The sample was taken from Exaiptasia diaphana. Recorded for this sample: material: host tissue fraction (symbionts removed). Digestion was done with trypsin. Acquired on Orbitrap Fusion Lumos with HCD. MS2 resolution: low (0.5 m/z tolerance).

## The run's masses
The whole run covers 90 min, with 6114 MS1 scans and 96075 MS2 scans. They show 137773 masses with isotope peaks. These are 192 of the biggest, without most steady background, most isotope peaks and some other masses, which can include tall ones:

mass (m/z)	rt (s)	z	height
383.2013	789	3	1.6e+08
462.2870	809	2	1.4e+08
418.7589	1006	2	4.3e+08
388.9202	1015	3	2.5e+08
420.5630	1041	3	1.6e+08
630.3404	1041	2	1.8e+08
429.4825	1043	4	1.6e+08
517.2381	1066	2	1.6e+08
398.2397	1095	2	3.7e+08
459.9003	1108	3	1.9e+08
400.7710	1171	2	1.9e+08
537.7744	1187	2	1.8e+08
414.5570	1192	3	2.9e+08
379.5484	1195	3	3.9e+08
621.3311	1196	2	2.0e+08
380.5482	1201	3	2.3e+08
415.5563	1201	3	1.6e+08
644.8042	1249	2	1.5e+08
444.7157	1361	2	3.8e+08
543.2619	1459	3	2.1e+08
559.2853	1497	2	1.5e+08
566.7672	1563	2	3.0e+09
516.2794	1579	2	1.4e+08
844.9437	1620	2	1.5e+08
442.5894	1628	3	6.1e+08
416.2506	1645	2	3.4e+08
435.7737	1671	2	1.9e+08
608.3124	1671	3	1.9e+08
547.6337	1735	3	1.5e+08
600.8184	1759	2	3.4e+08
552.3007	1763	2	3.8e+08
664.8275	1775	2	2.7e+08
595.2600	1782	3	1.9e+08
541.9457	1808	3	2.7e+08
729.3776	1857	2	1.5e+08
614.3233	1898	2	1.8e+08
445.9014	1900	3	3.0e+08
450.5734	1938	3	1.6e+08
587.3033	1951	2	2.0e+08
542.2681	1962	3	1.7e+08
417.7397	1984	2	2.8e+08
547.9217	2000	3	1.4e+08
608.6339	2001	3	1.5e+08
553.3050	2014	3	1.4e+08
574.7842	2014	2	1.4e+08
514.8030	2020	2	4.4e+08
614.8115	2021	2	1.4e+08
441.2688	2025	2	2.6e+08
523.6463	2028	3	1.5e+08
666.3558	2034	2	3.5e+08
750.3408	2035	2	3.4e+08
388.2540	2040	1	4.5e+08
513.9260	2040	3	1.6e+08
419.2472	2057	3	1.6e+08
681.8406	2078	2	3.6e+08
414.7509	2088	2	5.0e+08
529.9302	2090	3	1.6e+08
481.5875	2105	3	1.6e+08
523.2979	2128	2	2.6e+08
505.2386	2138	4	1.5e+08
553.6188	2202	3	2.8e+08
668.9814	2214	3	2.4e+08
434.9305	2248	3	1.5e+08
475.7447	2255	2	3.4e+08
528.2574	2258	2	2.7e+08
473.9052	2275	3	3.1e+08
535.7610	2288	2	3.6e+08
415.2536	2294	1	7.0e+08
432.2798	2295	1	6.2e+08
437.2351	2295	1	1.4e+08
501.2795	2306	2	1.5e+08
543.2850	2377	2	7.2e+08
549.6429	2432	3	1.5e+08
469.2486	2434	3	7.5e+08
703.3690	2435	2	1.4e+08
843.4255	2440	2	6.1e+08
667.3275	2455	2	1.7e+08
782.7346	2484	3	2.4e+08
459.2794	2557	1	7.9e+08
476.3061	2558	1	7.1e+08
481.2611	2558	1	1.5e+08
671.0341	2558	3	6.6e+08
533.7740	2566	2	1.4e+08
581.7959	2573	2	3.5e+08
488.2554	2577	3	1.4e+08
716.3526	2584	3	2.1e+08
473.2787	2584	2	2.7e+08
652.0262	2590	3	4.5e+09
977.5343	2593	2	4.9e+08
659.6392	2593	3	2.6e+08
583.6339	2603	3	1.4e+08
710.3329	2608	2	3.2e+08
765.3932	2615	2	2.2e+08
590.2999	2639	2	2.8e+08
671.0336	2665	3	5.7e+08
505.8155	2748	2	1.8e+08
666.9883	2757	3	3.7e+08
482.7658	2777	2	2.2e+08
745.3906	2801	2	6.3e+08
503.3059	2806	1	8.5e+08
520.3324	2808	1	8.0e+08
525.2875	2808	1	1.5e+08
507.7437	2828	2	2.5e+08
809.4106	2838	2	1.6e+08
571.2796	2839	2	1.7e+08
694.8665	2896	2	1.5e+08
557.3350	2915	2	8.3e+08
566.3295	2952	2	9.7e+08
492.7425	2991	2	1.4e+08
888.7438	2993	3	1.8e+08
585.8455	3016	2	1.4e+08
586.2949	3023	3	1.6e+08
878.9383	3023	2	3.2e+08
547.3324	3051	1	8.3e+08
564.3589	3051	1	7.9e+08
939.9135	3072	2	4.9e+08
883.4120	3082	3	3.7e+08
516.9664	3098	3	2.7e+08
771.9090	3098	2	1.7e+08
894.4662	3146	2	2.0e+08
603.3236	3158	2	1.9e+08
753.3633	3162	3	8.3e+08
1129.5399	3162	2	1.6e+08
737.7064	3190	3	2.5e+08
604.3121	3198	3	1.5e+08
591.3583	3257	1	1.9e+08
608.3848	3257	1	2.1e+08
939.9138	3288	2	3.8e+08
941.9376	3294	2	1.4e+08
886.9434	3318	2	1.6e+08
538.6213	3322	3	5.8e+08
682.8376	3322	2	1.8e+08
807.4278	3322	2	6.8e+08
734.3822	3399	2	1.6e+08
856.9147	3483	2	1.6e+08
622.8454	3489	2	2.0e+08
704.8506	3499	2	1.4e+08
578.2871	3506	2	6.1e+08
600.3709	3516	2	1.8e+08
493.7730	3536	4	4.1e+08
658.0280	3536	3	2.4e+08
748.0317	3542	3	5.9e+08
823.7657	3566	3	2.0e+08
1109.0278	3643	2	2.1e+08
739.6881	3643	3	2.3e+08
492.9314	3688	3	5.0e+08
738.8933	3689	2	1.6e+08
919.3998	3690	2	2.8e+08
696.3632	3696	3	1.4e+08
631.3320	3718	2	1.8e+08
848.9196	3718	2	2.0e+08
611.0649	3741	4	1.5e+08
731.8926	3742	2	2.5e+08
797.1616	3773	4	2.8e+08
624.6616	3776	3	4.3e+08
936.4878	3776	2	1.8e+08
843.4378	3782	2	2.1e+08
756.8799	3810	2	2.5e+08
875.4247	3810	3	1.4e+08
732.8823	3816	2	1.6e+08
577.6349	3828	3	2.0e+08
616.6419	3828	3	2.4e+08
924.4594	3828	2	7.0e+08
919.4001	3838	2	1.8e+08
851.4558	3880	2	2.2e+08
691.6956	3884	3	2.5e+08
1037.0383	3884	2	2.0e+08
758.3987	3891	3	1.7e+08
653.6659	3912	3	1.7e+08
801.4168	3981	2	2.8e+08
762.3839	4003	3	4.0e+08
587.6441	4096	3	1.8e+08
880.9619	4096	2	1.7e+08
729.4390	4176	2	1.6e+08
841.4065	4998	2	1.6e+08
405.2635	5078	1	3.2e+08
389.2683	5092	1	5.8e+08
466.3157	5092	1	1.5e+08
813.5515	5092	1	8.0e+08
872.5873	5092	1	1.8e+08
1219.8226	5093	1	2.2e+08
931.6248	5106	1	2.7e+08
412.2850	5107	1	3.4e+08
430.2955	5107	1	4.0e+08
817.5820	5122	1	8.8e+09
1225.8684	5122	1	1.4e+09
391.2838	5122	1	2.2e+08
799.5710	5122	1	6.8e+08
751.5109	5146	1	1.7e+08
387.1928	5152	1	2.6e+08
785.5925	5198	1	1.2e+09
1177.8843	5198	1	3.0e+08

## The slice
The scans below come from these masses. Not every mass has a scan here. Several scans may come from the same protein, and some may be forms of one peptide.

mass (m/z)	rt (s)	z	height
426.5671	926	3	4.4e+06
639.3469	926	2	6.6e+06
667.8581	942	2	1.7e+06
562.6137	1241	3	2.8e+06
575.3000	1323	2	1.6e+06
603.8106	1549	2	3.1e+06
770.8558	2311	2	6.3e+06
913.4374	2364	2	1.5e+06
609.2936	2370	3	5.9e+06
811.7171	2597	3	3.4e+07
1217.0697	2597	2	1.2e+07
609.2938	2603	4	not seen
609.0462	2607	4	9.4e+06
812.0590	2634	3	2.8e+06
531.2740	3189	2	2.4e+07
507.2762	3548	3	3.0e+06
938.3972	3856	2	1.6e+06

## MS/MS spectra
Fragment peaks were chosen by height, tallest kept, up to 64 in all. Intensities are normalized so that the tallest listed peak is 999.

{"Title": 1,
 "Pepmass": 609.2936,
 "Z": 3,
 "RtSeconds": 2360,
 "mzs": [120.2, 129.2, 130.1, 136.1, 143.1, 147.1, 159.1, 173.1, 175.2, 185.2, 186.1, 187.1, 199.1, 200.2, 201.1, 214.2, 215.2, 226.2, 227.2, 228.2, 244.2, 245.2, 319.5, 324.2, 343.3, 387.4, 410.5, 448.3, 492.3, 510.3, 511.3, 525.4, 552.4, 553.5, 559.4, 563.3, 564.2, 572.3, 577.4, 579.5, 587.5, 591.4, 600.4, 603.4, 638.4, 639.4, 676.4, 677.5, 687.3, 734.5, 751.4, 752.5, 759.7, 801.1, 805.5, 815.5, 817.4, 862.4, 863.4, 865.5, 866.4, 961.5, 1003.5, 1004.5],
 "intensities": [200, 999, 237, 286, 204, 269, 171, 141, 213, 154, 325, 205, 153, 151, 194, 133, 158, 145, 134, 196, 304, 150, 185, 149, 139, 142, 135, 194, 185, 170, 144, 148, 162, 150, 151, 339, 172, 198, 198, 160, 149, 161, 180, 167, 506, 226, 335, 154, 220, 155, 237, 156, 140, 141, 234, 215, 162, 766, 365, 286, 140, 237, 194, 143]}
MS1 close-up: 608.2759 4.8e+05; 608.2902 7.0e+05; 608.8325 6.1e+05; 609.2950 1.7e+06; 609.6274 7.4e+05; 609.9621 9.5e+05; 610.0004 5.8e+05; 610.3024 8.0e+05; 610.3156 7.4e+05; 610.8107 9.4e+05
Assigned peaks:
- y1, 175.2
- y2-H2O, 214.2
- y2-NH3, 215.2
- b3, 324.2
- y4, 448.3
- b5-H2O, 492.3
- b5, 510.3
- y5, 563.3
- p-H2O^3, 603.4
- b6, 638.4
- b6 isotope, 639.4
- y6, 676.4
- y6 isotope, 677.5
- b7, 751.4
- y7, 805.5
- y8, 862.4
- y8 isotope, 863.4
- b8, 865.5
- b8 isotope, 866.4
- y9, 961.5
- b10-H2O, 1003.5
- b10-H2O isotope, 1004.5
Rank 1: DHASVQINVGEIDESGR 99%
Protein: 40S ribosomal protein S21 (A0A913WTC3)

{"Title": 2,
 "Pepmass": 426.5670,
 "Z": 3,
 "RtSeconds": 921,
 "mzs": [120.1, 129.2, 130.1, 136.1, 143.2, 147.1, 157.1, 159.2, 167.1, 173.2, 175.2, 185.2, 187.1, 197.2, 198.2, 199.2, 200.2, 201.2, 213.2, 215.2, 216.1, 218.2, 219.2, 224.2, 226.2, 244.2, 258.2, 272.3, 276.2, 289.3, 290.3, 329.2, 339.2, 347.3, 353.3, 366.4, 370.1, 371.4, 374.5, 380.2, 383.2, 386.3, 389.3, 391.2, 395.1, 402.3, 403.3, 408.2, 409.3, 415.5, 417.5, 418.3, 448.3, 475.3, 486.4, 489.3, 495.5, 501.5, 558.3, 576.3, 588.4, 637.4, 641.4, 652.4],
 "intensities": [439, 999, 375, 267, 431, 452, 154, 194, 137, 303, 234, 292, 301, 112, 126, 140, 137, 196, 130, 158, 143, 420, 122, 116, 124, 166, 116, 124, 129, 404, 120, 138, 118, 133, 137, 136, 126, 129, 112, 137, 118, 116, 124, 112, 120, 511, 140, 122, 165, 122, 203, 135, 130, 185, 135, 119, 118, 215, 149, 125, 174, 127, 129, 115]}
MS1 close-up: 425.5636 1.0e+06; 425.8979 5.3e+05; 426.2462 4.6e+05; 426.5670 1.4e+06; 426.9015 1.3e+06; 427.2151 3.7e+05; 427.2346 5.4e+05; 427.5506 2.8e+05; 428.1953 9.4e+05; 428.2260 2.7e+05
Assigned peaks:
- y1-H2O, 129.2
- y1, 147.1
- y2-NH3, 201.2
- y2, 218.2
- y3-NH3 or b2-NH3, 272.3
- y3, 289.3
- b7^2, 389.3
- y4, 402.3
- y4 isotope, 403.3
- b4, 475.3
- y10^2 or b9^2, 495.5
- y5, 501.5
- b5-H2O, 558.3
- b5, 576.3
- y6, 588.4
Rank 1: KC(+57.02)SVTNSVIAAK 99%
Protein: 40S ribosomal protein S21 (A0A913WTC3)

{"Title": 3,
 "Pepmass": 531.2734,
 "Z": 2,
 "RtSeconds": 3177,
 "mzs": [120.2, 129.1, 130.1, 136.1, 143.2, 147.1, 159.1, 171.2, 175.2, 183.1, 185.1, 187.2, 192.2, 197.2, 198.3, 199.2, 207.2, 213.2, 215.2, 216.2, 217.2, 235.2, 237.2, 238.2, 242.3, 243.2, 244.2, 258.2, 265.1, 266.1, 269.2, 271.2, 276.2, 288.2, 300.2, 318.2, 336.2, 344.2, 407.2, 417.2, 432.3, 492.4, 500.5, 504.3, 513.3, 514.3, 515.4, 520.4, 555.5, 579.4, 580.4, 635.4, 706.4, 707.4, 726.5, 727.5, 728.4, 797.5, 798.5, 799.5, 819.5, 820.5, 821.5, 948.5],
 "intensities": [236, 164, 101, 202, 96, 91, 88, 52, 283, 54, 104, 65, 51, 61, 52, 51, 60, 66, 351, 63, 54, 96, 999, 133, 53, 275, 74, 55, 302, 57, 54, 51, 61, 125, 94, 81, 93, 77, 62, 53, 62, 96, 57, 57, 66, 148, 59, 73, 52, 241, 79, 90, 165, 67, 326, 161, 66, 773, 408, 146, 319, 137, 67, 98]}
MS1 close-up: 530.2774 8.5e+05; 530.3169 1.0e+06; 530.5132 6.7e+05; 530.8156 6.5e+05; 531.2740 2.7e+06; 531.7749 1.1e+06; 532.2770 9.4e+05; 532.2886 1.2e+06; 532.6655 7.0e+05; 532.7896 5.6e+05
Assigned peaks:
- Imm-F, 120.2
- Imm-Y, 136.1
- y1, 175.2
- a2, 237.2
- b2, 265.1
- y2-NH3, 271.2
- y2, 288.2
- b3-H2O, 318.2
- b3, 336.2
- y3-H2O, 417.2
- y4, 492.4
- y5, 579.4
- y5 isotope, 580.4
- y6, 726.5
- y6 isotope, 727.5
- y7, 797.5
- y7 isotope, 798.5
Rank 1: TYAFSGFLR 90%
Protein: 40S ribosomal protein S21 (A0A913WTC3)

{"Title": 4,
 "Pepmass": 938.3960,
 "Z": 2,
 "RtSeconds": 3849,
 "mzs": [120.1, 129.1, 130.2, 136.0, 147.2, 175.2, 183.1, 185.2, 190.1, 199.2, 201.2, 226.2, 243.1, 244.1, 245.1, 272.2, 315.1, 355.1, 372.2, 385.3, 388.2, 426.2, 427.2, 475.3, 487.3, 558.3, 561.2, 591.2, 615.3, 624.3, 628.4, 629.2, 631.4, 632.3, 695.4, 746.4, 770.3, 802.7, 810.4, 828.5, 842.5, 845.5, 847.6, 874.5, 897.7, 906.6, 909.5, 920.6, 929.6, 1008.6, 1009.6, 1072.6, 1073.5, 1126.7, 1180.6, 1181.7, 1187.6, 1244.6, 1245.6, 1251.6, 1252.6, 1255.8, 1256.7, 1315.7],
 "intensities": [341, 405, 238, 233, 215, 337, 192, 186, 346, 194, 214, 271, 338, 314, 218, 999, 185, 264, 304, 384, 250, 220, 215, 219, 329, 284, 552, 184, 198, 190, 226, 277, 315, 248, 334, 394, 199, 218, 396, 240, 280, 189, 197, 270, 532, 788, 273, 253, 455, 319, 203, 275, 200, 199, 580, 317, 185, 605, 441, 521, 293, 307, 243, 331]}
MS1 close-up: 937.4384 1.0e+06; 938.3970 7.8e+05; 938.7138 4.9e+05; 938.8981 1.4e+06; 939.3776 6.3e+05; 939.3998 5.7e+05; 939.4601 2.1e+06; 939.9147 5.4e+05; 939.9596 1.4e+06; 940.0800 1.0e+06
Assigned peaks:
- Imm-Y, 136.0
- y1, 175.2
- b1, 190.1
- y2, 272.2
- y3, 385.3
- b4, 561.2
- b5-NH3, 615.3
- b5, 632.3
- y5, 695.4
- y6, 810.4
- y7, 909.5
- p-H2O^2, 929.6
- y8, 1072.6
- y8 isotope, 1073.5
- y9, 1187.6
- y10, 1244.6
- y10 isotope, 1245.6
- y11, 1315.7
Rank 1: (+42.01)-M(+15.99)QNEAGDYVDM(+15.99)YLPR 99%
Protein: 40S ribosomal protein S21 (A0A913WTC3)

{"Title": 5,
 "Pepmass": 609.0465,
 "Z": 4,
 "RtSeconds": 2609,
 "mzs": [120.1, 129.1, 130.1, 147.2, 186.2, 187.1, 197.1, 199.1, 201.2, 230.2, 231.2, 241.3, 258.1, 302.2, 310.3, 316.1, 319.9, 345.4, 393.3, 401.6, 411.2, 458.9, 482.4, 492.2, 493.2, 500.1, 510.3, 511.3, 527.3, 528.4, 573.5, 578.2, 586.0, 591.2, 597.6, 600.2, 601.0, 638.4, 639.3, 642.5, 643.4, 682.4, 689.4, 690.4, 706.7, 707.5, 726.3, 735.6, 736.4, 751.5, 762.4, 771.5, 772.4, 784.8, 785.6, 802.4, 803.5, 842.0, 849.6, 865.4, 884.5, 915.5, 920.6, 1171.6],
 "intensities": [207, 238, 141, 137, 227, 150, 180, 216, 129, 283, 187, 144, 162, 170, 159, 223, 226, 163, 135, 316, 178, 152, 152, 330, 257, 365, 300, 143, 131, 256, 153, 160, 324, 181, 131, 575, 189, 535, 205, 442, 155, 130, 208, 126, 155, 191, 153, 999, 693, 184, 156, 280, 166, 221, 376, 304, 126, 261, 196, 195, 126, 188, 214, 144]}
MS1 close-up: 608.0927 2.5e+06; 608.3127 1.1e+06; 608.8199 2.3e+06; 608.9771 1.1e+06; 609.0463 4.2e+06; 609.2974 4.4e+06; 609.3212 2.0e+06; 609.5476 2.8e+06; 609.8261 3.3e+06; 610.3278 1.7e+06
Compared with scan 1, this peptide measures about 607.30 Da heavier. Recurring here: scan 1's b5, b6, b7 and b8.
Assigned peaks:
- Imm-F, 120.1
- y1-H2O, 129.1
- y1, 147.2
- b6^2, 319.9
- b4, 411.2
- b5-H2O, 492.2
- b5, 510.3
- y10^2, 528.4
- y11^2, 586.0
- b6, 638.4
- b6 isotope, 639.3
- y12^2, 642.5
- y13^2, 706.7
- y14^2, 735.6
- b7, 751.5
- y15^2, 784.8
- y16^2, 842.0
- b8, 865.4
Rank 1: DHASVQINVGEIDESGRFTGSSK 98%
Protein: 40S ribosomal protein S21 (A0A913WTC3)

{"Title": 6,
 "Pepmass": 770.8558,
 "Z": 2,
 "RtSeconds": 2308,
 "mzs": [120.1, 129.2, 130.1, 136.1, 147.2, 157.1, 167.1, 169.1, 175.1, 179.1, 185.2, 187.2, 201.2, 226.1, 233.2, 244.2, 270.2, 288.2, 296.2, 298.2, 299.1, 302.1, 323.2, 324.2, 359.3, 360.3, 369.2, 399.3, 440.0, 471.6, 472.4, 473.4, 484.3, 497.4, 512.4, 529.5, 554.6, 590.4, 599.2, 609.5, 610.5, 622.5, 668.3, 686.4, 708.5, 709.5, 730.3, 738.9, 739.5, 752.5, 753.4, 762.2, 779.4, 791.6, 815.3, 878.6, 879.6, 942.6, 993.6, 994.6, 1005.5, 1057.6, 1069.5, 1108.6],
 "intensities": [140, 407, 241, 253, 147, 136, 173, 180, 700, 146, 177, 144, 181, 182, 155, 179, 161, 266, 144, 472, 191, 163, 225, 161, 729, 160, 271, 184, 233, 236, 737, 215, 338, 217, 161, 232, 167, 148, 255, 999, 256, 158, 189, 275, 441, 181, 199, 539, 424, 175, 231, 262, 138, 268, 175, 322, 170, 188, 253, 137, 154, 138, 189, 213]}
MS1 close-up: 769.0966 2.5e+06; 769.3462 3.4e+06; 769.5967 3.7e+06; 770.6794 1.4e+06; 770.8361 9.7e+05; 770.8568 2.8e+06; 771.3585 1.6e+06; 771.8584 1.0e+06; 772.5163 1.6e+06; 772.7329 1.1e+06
Assigned peaks:
- b2, 169.1
- y1, 175.1
- a3, 270.2
- y2, 288.2
- b3, 298.2
- y3, 359.3
- y3 isotope, 360.3
- b4, 369.2
- y4, 472.4
- y4 isotope, 473.4
- b5, 484.3
- y9^2, 529.5
- b6, 599.2
- y5, 609.5
- y5 isotope, 610.5
- y11^2, 622.5
- b7-H2O, 668.3
- b7, 686.4
- y6, 708.5
- y6 isotope, 709.5
- p-H2O^2, 762.2
- b8-H2O, 815.3
- y8, 942.6
- y9, 1057.6
- b10, 1069.5
Rank 1: (-17.03)-QGEADDSM(+15.99)VHLAIR 99%
Protein: 40S ribosomal protein S21 (A0A913WTC3)

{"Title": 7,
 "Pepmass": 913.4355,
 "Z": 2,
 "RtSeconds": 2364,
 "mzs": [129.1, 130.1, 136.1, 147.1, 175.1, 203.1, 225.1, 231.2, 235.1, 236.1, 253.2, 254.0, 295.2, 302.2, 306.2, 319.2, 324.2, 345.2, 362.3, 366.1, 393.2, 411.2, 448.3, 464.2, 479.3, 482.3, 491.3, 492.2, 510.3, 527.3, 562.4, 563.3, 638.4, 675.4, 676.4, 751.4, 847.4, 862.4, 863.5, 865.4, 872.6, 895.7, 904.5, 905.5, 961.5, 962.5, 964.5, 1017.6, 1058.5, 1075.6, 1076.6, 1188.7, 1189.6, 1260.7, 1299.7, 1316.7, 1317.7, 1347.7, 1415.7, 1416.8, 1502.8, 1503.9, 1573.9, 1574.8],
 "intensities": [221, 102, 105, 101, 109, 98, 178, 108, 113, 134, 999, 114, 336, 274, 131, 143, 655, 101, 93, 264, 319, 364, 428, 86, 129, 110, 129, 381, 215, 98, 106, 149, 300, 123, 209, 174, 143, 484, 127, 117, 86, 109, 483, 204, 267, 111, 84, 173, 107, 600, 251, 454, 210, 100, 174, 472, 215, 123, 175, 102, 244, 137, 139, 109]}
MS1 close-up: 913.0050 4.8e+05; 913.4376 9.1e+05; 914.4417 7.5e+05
The same neutral mass as scan 1, in a different charge state and at about the same time. Recurring here: scan 1's b7, b8, y1, y4, y5, y6, y8 and y9.
Assigned peaks:
- y1, 175.1
- a2, 225.1
- b2-H2O, 235.1
- b2-NH3, 236.1
- b2, 253.2
- y3-NH3, 302.2
- b3-H2O, 306.2
- y3, 319.2
- b3, 324.2
- b4-H2O, 393.2
- b4, 411.2
- y4, 448.3
- a5, 482.3
- b5-H2O, 492.2
- b5, 510.3
- y5, 563.3
- b6, 638.4
- y6, 676.4
- b7, 751.4
- y8, 862.4
- y8 isotope, 863.5
- b8, 865.4
- p-H2O^2, 904.5
- y9, 961.5
- y9 isotope, 962.5
- b9, 964.5
- y10-NH3, 1058.5
- y10, 1075.6
- y10 isotope, 1076.6
- y11, 1188.7
- y11 isotope, 1189.6
- y12-NH3, 1299.7
- y12, 1316.7
- y12 isotope, 1317.7
- y13, 1415.7
- y13 isotope, 1416.8
- y14, 1502.8
- y14 isotope, 1503.9
- y15, 1573.9
- y15 isotope, 1574.8
Rank 1: DHASVQINVGEIDESGR 99%
Protein: 40S ribosomal protein S21 (A0A913WTC3)

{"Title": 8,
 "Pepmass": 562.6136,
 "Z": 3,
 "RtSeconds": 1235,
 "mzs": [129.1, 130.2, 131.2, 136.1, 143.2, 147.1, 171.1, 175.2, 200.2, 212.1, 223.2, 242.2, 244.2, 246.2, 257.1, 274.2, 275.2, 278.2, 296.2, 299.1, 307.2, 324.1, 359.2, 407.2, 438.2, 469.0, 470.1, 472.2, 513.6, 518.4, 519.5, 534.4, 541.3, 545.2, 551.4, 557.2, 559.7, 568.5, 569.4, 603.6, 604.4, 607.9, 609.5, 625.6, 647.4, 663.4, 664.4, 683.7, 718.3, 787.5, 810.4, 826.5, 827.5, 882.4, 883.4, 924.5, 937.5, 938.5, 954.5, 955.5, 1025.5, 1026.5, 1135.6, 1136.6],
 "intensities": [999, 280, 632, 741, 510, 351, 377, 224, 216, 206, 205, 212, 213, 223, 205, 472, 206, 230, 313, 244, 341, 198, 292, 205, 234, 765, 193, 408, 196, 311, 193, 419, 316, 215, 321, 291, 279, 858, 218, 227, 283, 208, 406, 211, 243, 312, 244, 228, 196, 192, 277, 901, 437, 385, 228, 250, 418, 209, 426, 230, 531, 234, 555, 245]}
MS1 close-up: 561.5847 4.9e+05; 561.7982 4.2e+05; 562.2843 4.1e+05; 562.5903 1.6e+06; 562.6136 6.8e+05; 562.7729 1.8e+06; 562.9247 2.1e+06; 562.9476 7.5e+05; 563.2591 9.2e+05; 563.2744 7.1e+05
Assigned peaks:
- b2^2, 129.1
- y1, 175.2
- b2, 257.1
- b3-H2O, 296.2
- y3, 359.2
- b8-H2O^2, 407.2
- y4, 472.2
- b11^2, 607.9
- y5, 609.5
Rank 1: KQGEADDSM(+15.99)VHLAIR 45%; or something unlisted 55%
Protein: 40S ribosomal protein S21 (A0A913WTC3), if the peptide is right

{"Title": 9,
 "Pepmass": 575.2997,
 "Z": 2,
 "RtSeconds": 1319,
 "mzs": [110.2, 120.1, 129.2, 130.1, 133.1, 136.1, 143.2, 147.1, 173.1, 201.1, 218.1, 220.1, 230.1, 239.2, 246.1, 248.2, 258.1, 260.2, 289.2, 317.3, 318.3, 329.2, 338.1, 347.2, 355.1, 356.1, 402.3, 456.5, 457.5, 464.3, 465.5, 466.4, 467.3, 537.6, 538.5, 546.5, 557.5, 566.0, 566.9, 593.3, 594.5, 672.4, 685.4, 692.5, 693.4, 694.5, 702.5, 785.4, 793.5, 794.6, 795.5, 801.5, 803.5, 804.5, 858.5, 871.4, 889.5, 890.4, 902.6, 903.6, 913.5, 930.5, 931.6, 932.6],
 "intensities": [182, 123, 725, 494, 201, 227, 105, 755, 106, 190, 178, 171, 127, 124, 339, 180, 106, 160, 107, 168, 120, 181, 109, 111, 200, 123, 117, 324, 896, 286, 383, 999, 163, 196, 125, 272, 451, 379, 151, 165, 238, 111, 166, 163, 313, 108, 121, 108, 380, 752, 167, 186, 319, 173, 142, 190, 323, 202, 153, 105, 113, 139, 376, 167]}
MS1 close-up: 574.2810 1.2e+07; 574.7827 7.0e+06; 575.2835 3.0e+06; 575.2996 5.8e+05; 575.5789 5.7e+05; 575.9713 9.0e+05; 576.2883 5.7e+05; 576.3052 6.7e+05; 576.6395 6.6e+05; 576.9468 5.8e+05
Compared with scan 2, the neutral mass is about 128.09 Da lighter. Recurring here: that scan's y1, y2, y3 and y4. Shifted by that mass: scan 2's b4 to 347.2 (b3 here).
Assigned peaks:
- y1-H2O, 129.2
- a1, 133.1
- y1, 147.1
- y2-NH3, 201.1
- y2, 218.1
- a2, 220.1
- b2-H2O, 230.1
- b2, 248.2
- y3, 289.2
- b3-H2O, 329.2
- b3, 347.2
- y4, 402.3
- p-H2O^2, 566.0
- y7-NH3, 685.4
- y7, 702.5
- y8-H2O, 785.4
- y8, 803.5
- y8 isotope, 804.5
- y9, 902.6
- y9 isotope, 903.6
Rank 1: C(+57.02)SVTNSVIAAK 99%
Protein: 40S ribosomal protein S21 (A0A913WTC3)

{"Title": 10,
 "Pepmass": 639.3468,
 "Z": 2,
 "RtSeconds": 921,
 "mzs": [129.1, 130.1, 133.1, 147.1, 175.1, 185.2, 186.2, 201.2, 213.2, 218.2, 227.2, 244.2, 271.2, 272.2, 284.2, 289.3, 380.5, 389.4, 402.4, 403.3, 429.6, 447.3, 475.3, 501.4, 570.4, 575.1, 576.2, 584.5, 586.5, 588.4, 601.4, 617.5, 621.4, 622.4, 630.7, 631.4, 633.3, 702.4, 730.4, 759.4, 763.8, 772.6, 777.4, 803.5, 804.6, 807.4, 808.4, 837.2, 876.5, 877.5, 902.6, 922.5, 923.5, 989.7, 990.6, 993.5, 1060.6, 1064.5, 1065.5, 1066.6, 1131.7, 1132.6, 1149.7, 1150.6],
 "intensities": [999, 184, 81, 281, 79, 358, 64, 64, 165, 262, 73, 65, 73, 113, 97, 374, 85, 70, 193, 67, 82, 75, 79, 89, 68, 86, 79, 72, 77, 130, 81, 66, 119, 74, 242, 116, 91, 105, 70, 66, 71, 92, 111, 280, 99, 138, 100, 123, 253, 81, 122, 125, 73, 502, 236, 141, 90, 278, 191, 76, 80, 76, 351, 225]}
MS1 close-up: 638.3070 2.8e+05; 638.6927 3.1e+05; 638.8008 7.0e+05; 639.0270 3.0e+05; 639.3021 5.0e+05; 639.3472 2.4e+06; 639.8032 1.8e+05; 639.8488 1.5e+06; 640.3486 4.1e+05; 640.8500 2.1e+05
The same neutral mass as scan 2, at another charge and at about the same time. Recurring here: that scan's b4, b7^2, y1, y2, y3, y4, y5 and y6.
Assigned peaks:
- y1-H2O, 129.1
- y1, 147.1
- y2-NH3, 201.2
- y2, 218.2
- b2-NH3, 272.2
- y3, 289.3
- b7^2, 389.4
- y4, 402.4
- y4 isotope, 403.3
- a4, 447.3
- b4, 475.3
- y5, 501.4
- y6-H2O, 570.4
- y6, 588.4
- p-H2O^2, 630.7
- y7, 702.4
- b7-H2O, 759.4
- b7, 777.4
- y8, 803.5
- y8 isotope, 804.6
- b8, 876.5
- b8 isotope, 877.5
- y9, 902.6
- y10, 989.7
- y10 isotope, 990.6
- b10, 1060.6
- b11, 1131.7
- y11, 1149.7
- y11 isotope, 1150.6
Rank 1: KC(+57.02)SVTNSVIAAK 99%
Protein: 40S ribosomal protein S21 (A0A913WTC3)

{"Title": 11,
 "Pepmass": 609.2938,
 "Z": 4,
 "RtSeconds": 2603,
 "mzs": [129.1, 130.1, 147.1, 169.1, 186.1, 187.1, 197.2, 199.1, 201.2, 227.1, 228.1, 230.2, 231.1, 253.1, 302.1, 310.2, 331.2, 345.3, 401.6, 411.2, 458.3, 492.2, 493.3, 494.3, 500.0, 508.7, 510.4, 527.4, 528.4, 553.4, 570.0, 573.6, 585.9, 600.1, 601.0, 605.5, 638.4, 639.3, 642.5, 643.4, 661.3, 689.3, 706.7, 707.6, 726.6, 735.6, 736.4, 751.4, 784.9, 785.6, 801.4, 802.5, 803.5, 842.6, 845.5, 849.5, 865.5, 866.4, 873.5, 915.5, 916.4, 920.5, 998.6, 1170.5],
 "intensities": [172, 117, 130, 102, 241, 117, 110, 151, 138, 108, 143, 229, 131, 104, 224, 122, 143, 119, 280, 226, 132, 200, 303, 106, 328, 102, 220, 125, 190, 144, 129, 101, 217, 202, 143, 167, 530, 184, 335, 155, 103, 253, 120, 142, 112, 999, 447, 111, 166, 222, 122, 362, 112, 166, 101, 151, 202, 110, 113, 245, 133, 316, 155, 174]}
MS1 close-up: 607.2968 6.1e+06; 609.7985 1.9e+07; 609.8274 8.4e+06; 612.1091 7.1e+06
Compared with scan 5, this peptide measures about 0.99 Da heavier. The peaks in common include that scan's b6, b7, y1, y10^2, y11^2, y12^2, y14^2 and y15^2.
Assigned peaks:
- y1-H2O, 129.1
- y1, 147.1
- b2, 253.1
- b4, 411.2
- b5-H2O, 492.2
- b5, 510.4
- y10^2, 528.4
- y11^2, 585.9
- b6, 638.4
- b6 isotope, 639.3
- y12^2, 642.5
- y14^2, 735.6
- b7, 751.4
- y15^2, 784.9
- y16^2, 842.6
- b8-NH3, 849.5
- y11, 1170.5
Rank 1: DHASVQIN(+0.98)VGEIDESGRFTGSSK 80%; or DHASVQINVGEIDESGRFTGSSK at M+1 10%
The extra dalton could be deamidation or an isotope peak.
Protein: 40S ribosomal protein S21 (A0A913WTC3)

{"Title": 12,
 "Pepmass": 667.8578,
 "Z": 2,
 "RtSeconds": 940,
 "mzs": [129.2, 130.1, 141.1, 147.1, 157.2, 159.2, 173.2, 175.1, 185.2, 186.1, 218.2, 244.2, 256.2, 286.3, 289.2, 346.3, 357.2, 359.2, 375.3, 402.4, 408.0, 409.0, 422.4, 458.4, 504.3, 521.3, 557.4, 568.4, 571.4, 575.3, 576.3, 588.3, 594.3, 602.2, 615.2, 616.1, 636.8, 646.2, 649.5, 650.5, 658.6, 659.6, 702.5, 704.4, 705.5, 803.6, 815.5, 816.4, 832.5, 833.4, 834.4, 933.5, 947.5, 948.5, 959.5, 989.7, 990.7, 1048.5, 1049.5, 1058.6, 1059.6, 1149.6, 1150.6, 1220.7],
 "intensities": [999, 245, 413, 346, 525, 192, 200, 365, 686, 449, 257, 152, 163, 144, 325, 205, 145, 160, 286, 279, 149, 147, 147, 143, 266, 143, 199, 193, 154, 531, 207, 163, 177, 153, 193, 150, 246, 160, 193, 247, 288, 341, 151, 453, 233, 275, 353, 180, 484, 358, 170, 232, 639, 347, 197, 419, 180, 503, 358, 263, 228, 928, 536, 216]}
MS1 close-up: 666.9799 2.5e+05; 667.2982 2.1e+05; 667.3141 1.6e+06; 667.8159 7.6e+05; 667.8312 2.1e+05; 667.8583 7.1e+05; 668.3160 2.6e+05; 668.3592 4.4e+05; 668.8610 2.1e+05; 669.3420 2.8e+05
Against scan 2, this peptide measures about 57.02 Da heavier. The peaks in common include that scan's y1, y2, y3, y4 and y6.
Assigned peaks:
- y1-H2O, 129.2
- y1, 147.1
- y2, 218.2
- y3, 289.2
- b2, 346.3
- y4, 402.4
- a4, 504.3
- y6-NH3, 571.4
- y11^2, 575.3
- y6, 588.3
- b5-H2O, 615.2
- y7, 702.5
- y8, 803.6
- b8, 933.5
- y10, 989.7
- y10 isotope, 990.7
- y11, 1149.6
- y11 isotope, 1150.6
Rank 1: (+57.02)-KC(+57.02)SVTNSVIAAK 65%; or K(+57.02)C(+57.02)SVTNSVIAAK 25%
Localization is not certain.
Protein: 40S ribosomal protein S21 (A0A913WTC3)

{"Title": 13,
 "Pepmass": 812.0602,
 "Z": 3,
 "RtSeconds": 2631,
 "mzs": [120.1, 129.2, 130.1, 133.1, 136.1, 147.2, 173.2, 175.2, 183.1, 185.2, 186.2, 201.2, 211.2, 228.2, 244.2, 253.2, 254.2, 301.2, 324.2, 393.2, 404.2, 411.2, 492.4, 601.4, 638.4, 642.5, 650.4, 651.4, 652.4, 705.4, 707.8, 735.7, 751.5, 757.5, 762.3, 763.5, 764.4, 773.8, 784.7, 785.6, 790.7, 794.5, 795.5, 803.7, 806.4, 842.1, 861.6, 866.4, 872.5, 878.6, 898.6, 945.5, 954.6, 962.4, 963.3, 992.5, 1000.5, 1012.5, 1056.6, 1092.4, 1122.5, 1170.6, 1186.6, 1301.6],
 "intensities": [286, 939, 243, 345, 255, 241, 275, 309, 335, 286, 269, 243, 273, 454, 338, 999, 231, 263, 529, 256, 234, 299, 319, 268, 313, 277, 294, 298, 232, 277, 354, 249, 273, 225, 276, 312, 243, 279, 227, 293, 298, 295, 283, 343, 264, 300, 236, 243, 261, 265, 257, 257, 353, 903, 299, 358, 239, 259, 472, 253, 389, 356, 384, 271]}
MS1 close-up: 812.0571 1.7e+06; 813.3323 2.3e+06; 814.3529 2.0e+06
Assigned peaks:
- Imm-F, 120.1
- y1-H2O, 129.2
- y1, 147.2
- b2, 253.2
- b3, 324.2
- b4-H2O, 393.2
- b4, 411.2
- b6, 638.4
- y12^2, 642.5
- y14^2, 735.7
- b7, 751.5
- b22^3, 763.5
- y16^2, 842.1
- y17^2, 898.6
- y18^2, 962.4
- y11, 1170.6
Rank 1: DHASVQINVGEIDESGRFTGSSK at M+1 99%
Protein: 40S ribosomal protein S21 (A0A913WTC3)

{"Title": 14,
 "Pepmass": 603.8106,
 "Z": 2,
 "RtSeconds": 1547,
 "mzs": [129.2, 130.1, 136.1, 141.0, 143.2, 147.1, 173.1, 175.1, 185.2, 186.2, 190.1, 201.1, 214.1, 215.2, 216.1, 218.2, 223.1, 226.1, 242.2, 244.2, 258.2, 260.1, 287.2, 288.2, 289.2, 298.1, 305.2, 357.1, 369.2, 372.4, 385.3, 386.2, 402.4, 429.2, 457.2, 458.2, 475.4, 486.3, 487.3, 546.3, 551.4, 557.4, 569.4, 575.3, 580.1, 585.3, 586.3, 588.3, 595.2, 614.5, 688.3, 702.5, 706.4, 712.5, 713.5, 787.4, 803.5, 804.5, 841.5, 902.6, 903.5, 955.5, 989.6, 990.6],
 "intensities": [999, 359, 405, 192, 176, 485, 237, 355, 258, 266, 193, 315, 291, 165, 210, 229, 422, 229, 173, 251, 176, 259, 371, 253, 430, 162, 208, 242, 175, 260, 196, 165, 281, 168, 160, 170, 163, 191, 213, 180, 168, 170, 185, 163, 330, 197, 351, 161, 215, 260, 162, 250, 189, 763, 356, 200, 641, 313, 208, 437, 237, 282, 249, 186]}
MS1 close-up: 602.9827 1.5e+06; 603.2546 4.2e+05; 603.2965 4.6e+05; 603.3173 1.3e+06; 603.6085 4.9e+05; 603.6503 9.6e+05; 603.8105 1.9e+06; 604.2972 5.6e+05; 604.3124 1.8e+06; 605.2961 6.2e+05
Compared with scan 9, this peptide measures about 57.02 Da heavier. Recurring here: scan 9's y1, y3, y4, y7, y8 and y9. Shifted by that mass: scan 9's b2 to 305.2.
Assigned peaks:
- y1-H2O, 129.2
- y1, 147.1
- a1, 190.1
- y2-NH3, 201.1
- y2 or b1, 218.2
- b2-H2O, 287.2
- y3, 289.2
- b2, 305.2
- y4-NH3, 385.3
- y4, 402.4
- b4-H2O, 487.3
- y6, 588.3
- b6-H2O, 688.3
- y7, 702.5
- b6, 706.4
- b7-H2O, 787.4
- y8, 803.5
- y8 isotope, 804.5
- y9, 902.6
- y9 isotope, 903.5
- y10, 989.6
- y10 isotope, 990.6
Rank 1: (+57.02)-C(+57.02)SVTNSVIAAK 75%; or something unlisted 25%
Protein: 40S ribosomal protein S21 (A0A913WTC3), if the peptide is right

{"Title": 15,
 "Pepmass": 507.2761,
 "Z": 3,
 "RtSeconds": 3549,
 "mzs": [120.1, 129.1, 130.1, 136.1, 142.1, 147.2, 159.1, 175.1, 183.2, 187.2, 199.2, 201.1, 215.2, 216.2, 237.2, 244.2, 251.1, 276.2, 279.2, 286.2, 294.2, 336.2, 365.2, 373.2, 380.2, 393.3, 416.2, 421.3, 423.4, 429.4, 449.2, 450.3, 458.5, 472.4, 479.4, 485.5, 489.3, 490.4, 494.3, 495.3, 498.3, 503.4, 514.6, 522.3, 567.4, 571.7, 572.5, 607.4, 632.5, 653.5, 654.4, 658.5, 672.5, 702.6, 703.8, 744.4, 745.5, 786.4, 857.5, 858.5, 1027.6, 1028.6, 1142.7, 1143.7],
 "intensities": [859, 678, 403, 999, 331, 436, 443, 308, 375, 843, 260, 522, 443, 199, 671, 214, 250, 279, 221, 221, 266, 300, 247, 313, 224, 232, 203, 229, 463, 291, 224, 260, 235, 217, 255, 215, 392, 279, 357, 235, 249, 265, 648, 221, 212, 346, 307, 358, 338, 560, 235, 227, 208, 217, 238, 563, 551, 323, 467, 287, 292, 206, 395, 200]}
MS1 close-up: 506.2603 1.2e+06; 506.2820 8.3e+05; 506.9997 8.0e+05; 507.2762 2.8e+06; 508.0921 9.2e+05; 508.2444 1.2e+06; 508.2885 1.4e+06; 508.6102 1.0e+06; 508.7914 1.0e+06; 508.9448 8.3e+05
Assigned peaks:
- Imm-F, 120.1
- y1-H2O, 129.1
- Imm-Y, 136.1
- y1, 147.2
- y3^2, 183.2
- a2, 187.2
- b2, 215.2
- y2-H2O, 276.2
- y2, 294.2
- y3, 365.2
- y6^2, 373.2
- y7^2, 429.4
- y4, 494.3
- y9^2, 514.6
- a5, 522.3
- y10^2, 571.7
- y5, 607.4
- y11^2, 653.5
- y12^2, 703.8
- y6, 744.4
- y7, 857.5
- y7 isotope, 858.5
- y9, 1027.6
- y9 isotope, 1028.6
- y10, 1142.7
- y10 isotope, 1143.7
Rank 1: ITYDGLLHIEAFK 99%
Protein: SHSP domain-containing protein (A0A913XFB3)

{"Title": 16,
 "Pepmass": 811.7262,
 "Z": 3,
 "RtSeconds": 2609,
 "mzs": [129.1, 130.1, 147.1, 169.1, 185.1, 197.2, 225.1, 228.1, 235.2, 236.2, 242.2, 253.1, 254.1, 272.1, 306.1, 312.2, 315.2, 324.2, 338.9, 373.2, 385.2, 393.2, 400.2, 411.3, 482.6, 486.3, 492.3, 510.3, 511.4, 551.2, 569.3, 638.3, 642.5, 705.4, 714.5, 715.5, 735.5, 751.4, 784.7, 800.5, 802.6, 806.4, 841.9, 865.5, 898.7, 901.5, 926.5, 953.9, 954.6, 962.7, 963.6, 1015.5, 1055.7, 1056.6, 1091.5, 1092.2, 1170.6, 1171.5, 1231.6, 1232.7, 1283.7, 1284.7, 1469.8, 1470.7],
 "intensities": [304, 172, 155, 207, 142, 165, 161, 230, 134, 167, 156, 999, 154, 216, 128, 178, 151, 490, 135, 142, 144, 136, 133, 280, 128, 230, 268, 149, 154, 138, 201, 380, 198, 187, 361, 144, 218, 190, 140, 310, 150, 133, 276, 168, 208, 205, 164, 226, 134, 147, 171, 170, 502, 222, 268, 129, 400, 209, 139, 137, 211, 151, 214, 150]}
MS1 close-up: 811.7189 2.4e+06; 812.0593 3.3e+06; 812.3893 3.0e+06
The same neutral mass as scan 5, in a different charge state and at about the same time. Recurring here: that scan's b4, b5, b6, b7, b8, y1, y14^2 and y16^2.
Assigned peaks:
- y1-H2O, 129.1
- y1, 147.1
- a2, 225.1
- b2-H2O, 235.2
- b2, 253.1
- b3, 324.2
- b4-H2O, 393.2
- b4, 411.3
- b5-H2O, 492.3
- b5, 510.3
- b10^2, 511.4
- b6, 638.3
- y12^2 or y18^3, 642.5
- y14^2, 735.5
- b7, 751.4
- y16^2, 841.9
- b8, 865.5
- y17^2, 898.7
- y9, 926.5
- y18^2, 962.7
- y20^2 or y10, 1055.7
- y11, 1170.6
- y11 isotope, 1171.5
- y12, 1283.7
- y12 isotope, 1284.7
- y14, 1469.8
- y14 isotope, 1470.7
Rank 1: DHASVQINVGEIDESGRFTGSSK 99%
Protein: 40S ribosomal protein S21 (A0A913WTC3)

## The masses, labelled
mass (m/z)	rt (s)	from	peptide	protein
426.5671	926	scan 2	KC(+57.02)SVTNSVIAAK	40S ribosomal protein S21 (A0A913WTC3)
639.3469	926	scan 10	KC(+57.02)SVTNSVIAAK	40S ribosomal protein S21 (A0A913WTC3)
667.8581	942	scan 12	(+57.02)-KC(+57.02)SVTNSVIAAK (site uncertain)	40S ribosomal protein S21 (A0A913WTC3)
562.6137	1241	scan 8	KQGEADDSM(+15.99)VHLAIR (only a guess)	40S ribosomal protein S21 (A0A913WTC3), if the peptide is right
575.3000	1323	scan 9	C(+57.02)SVTNSVIAAK	40S ribosomal protein S21 (A0A913WTC3)
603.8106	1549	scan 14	(+57.02)-C(+57.02)SVTNSVIAAK (uncertain)	40S ribosomal protein S21 (A0A913WTC3), if the peptide is right
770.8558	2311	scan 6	(-17.03)-QGEADDSM(+15.99)VHLAIR	40S ribosomal protein S21 (A0A913WTC3)
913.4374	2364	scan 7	DHASVQINVGEIDESGR	40S ribosomal protein S21 (A0A913WTC3)
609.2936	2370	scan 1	DHASVQINVGEIDESGR	40S ribosomal protein S21 (A0A913WTC3)
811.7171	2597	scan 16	DHASVQINVGEIDESGRFTGSSK	40S ribosomal protein S21 (A0A913WTC3)
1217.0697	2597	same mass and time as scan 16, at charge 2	DHASVQINVGEIDESGRFTGSSK	40S ribosomal protein S21 (A0A913WTC3)
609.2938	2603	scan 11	DHASVQIN(+0.98)VGEIDESGRFTGSSK (uncertain)	40S ribosomal protein S21 (A0A913WTC3)
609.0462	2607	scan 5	DHASVQINVGEIDESGRFTGSSK	40S ribosomal protein S21 (A0A913WTC3)
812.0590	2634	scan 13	DHASVQINVGEIDESGRFTGSSK at M+1	40S ribosomal protein S21 (A0A913WTC3)
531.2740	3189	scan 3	TYAFSGFLR	40S ribosomal protein S21 (A0A913WTC3)
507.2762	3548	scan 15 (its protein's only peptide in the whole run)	ITYDGLLHIEAFK	SHSP domain-containing protein (A0A913XFB3) (rests on one peptide)
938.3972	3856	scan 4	(+42.01)-M(+15.99)QNEAGDYVDM(+15.99)YLPR	40S ribosomal protein S21 (A0A913WTC3)

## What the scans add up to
- Scans 1, 2, 3, 4, 5, 6, 7, 9, 10, 11, 12, 13 and 16: 7 peptides of 40S ribosomal protein S21 (A0A913WTC3). These scans cover residues 1-59 and 61-74 of its 84 residues. Scans 8 and 14 may belong here too.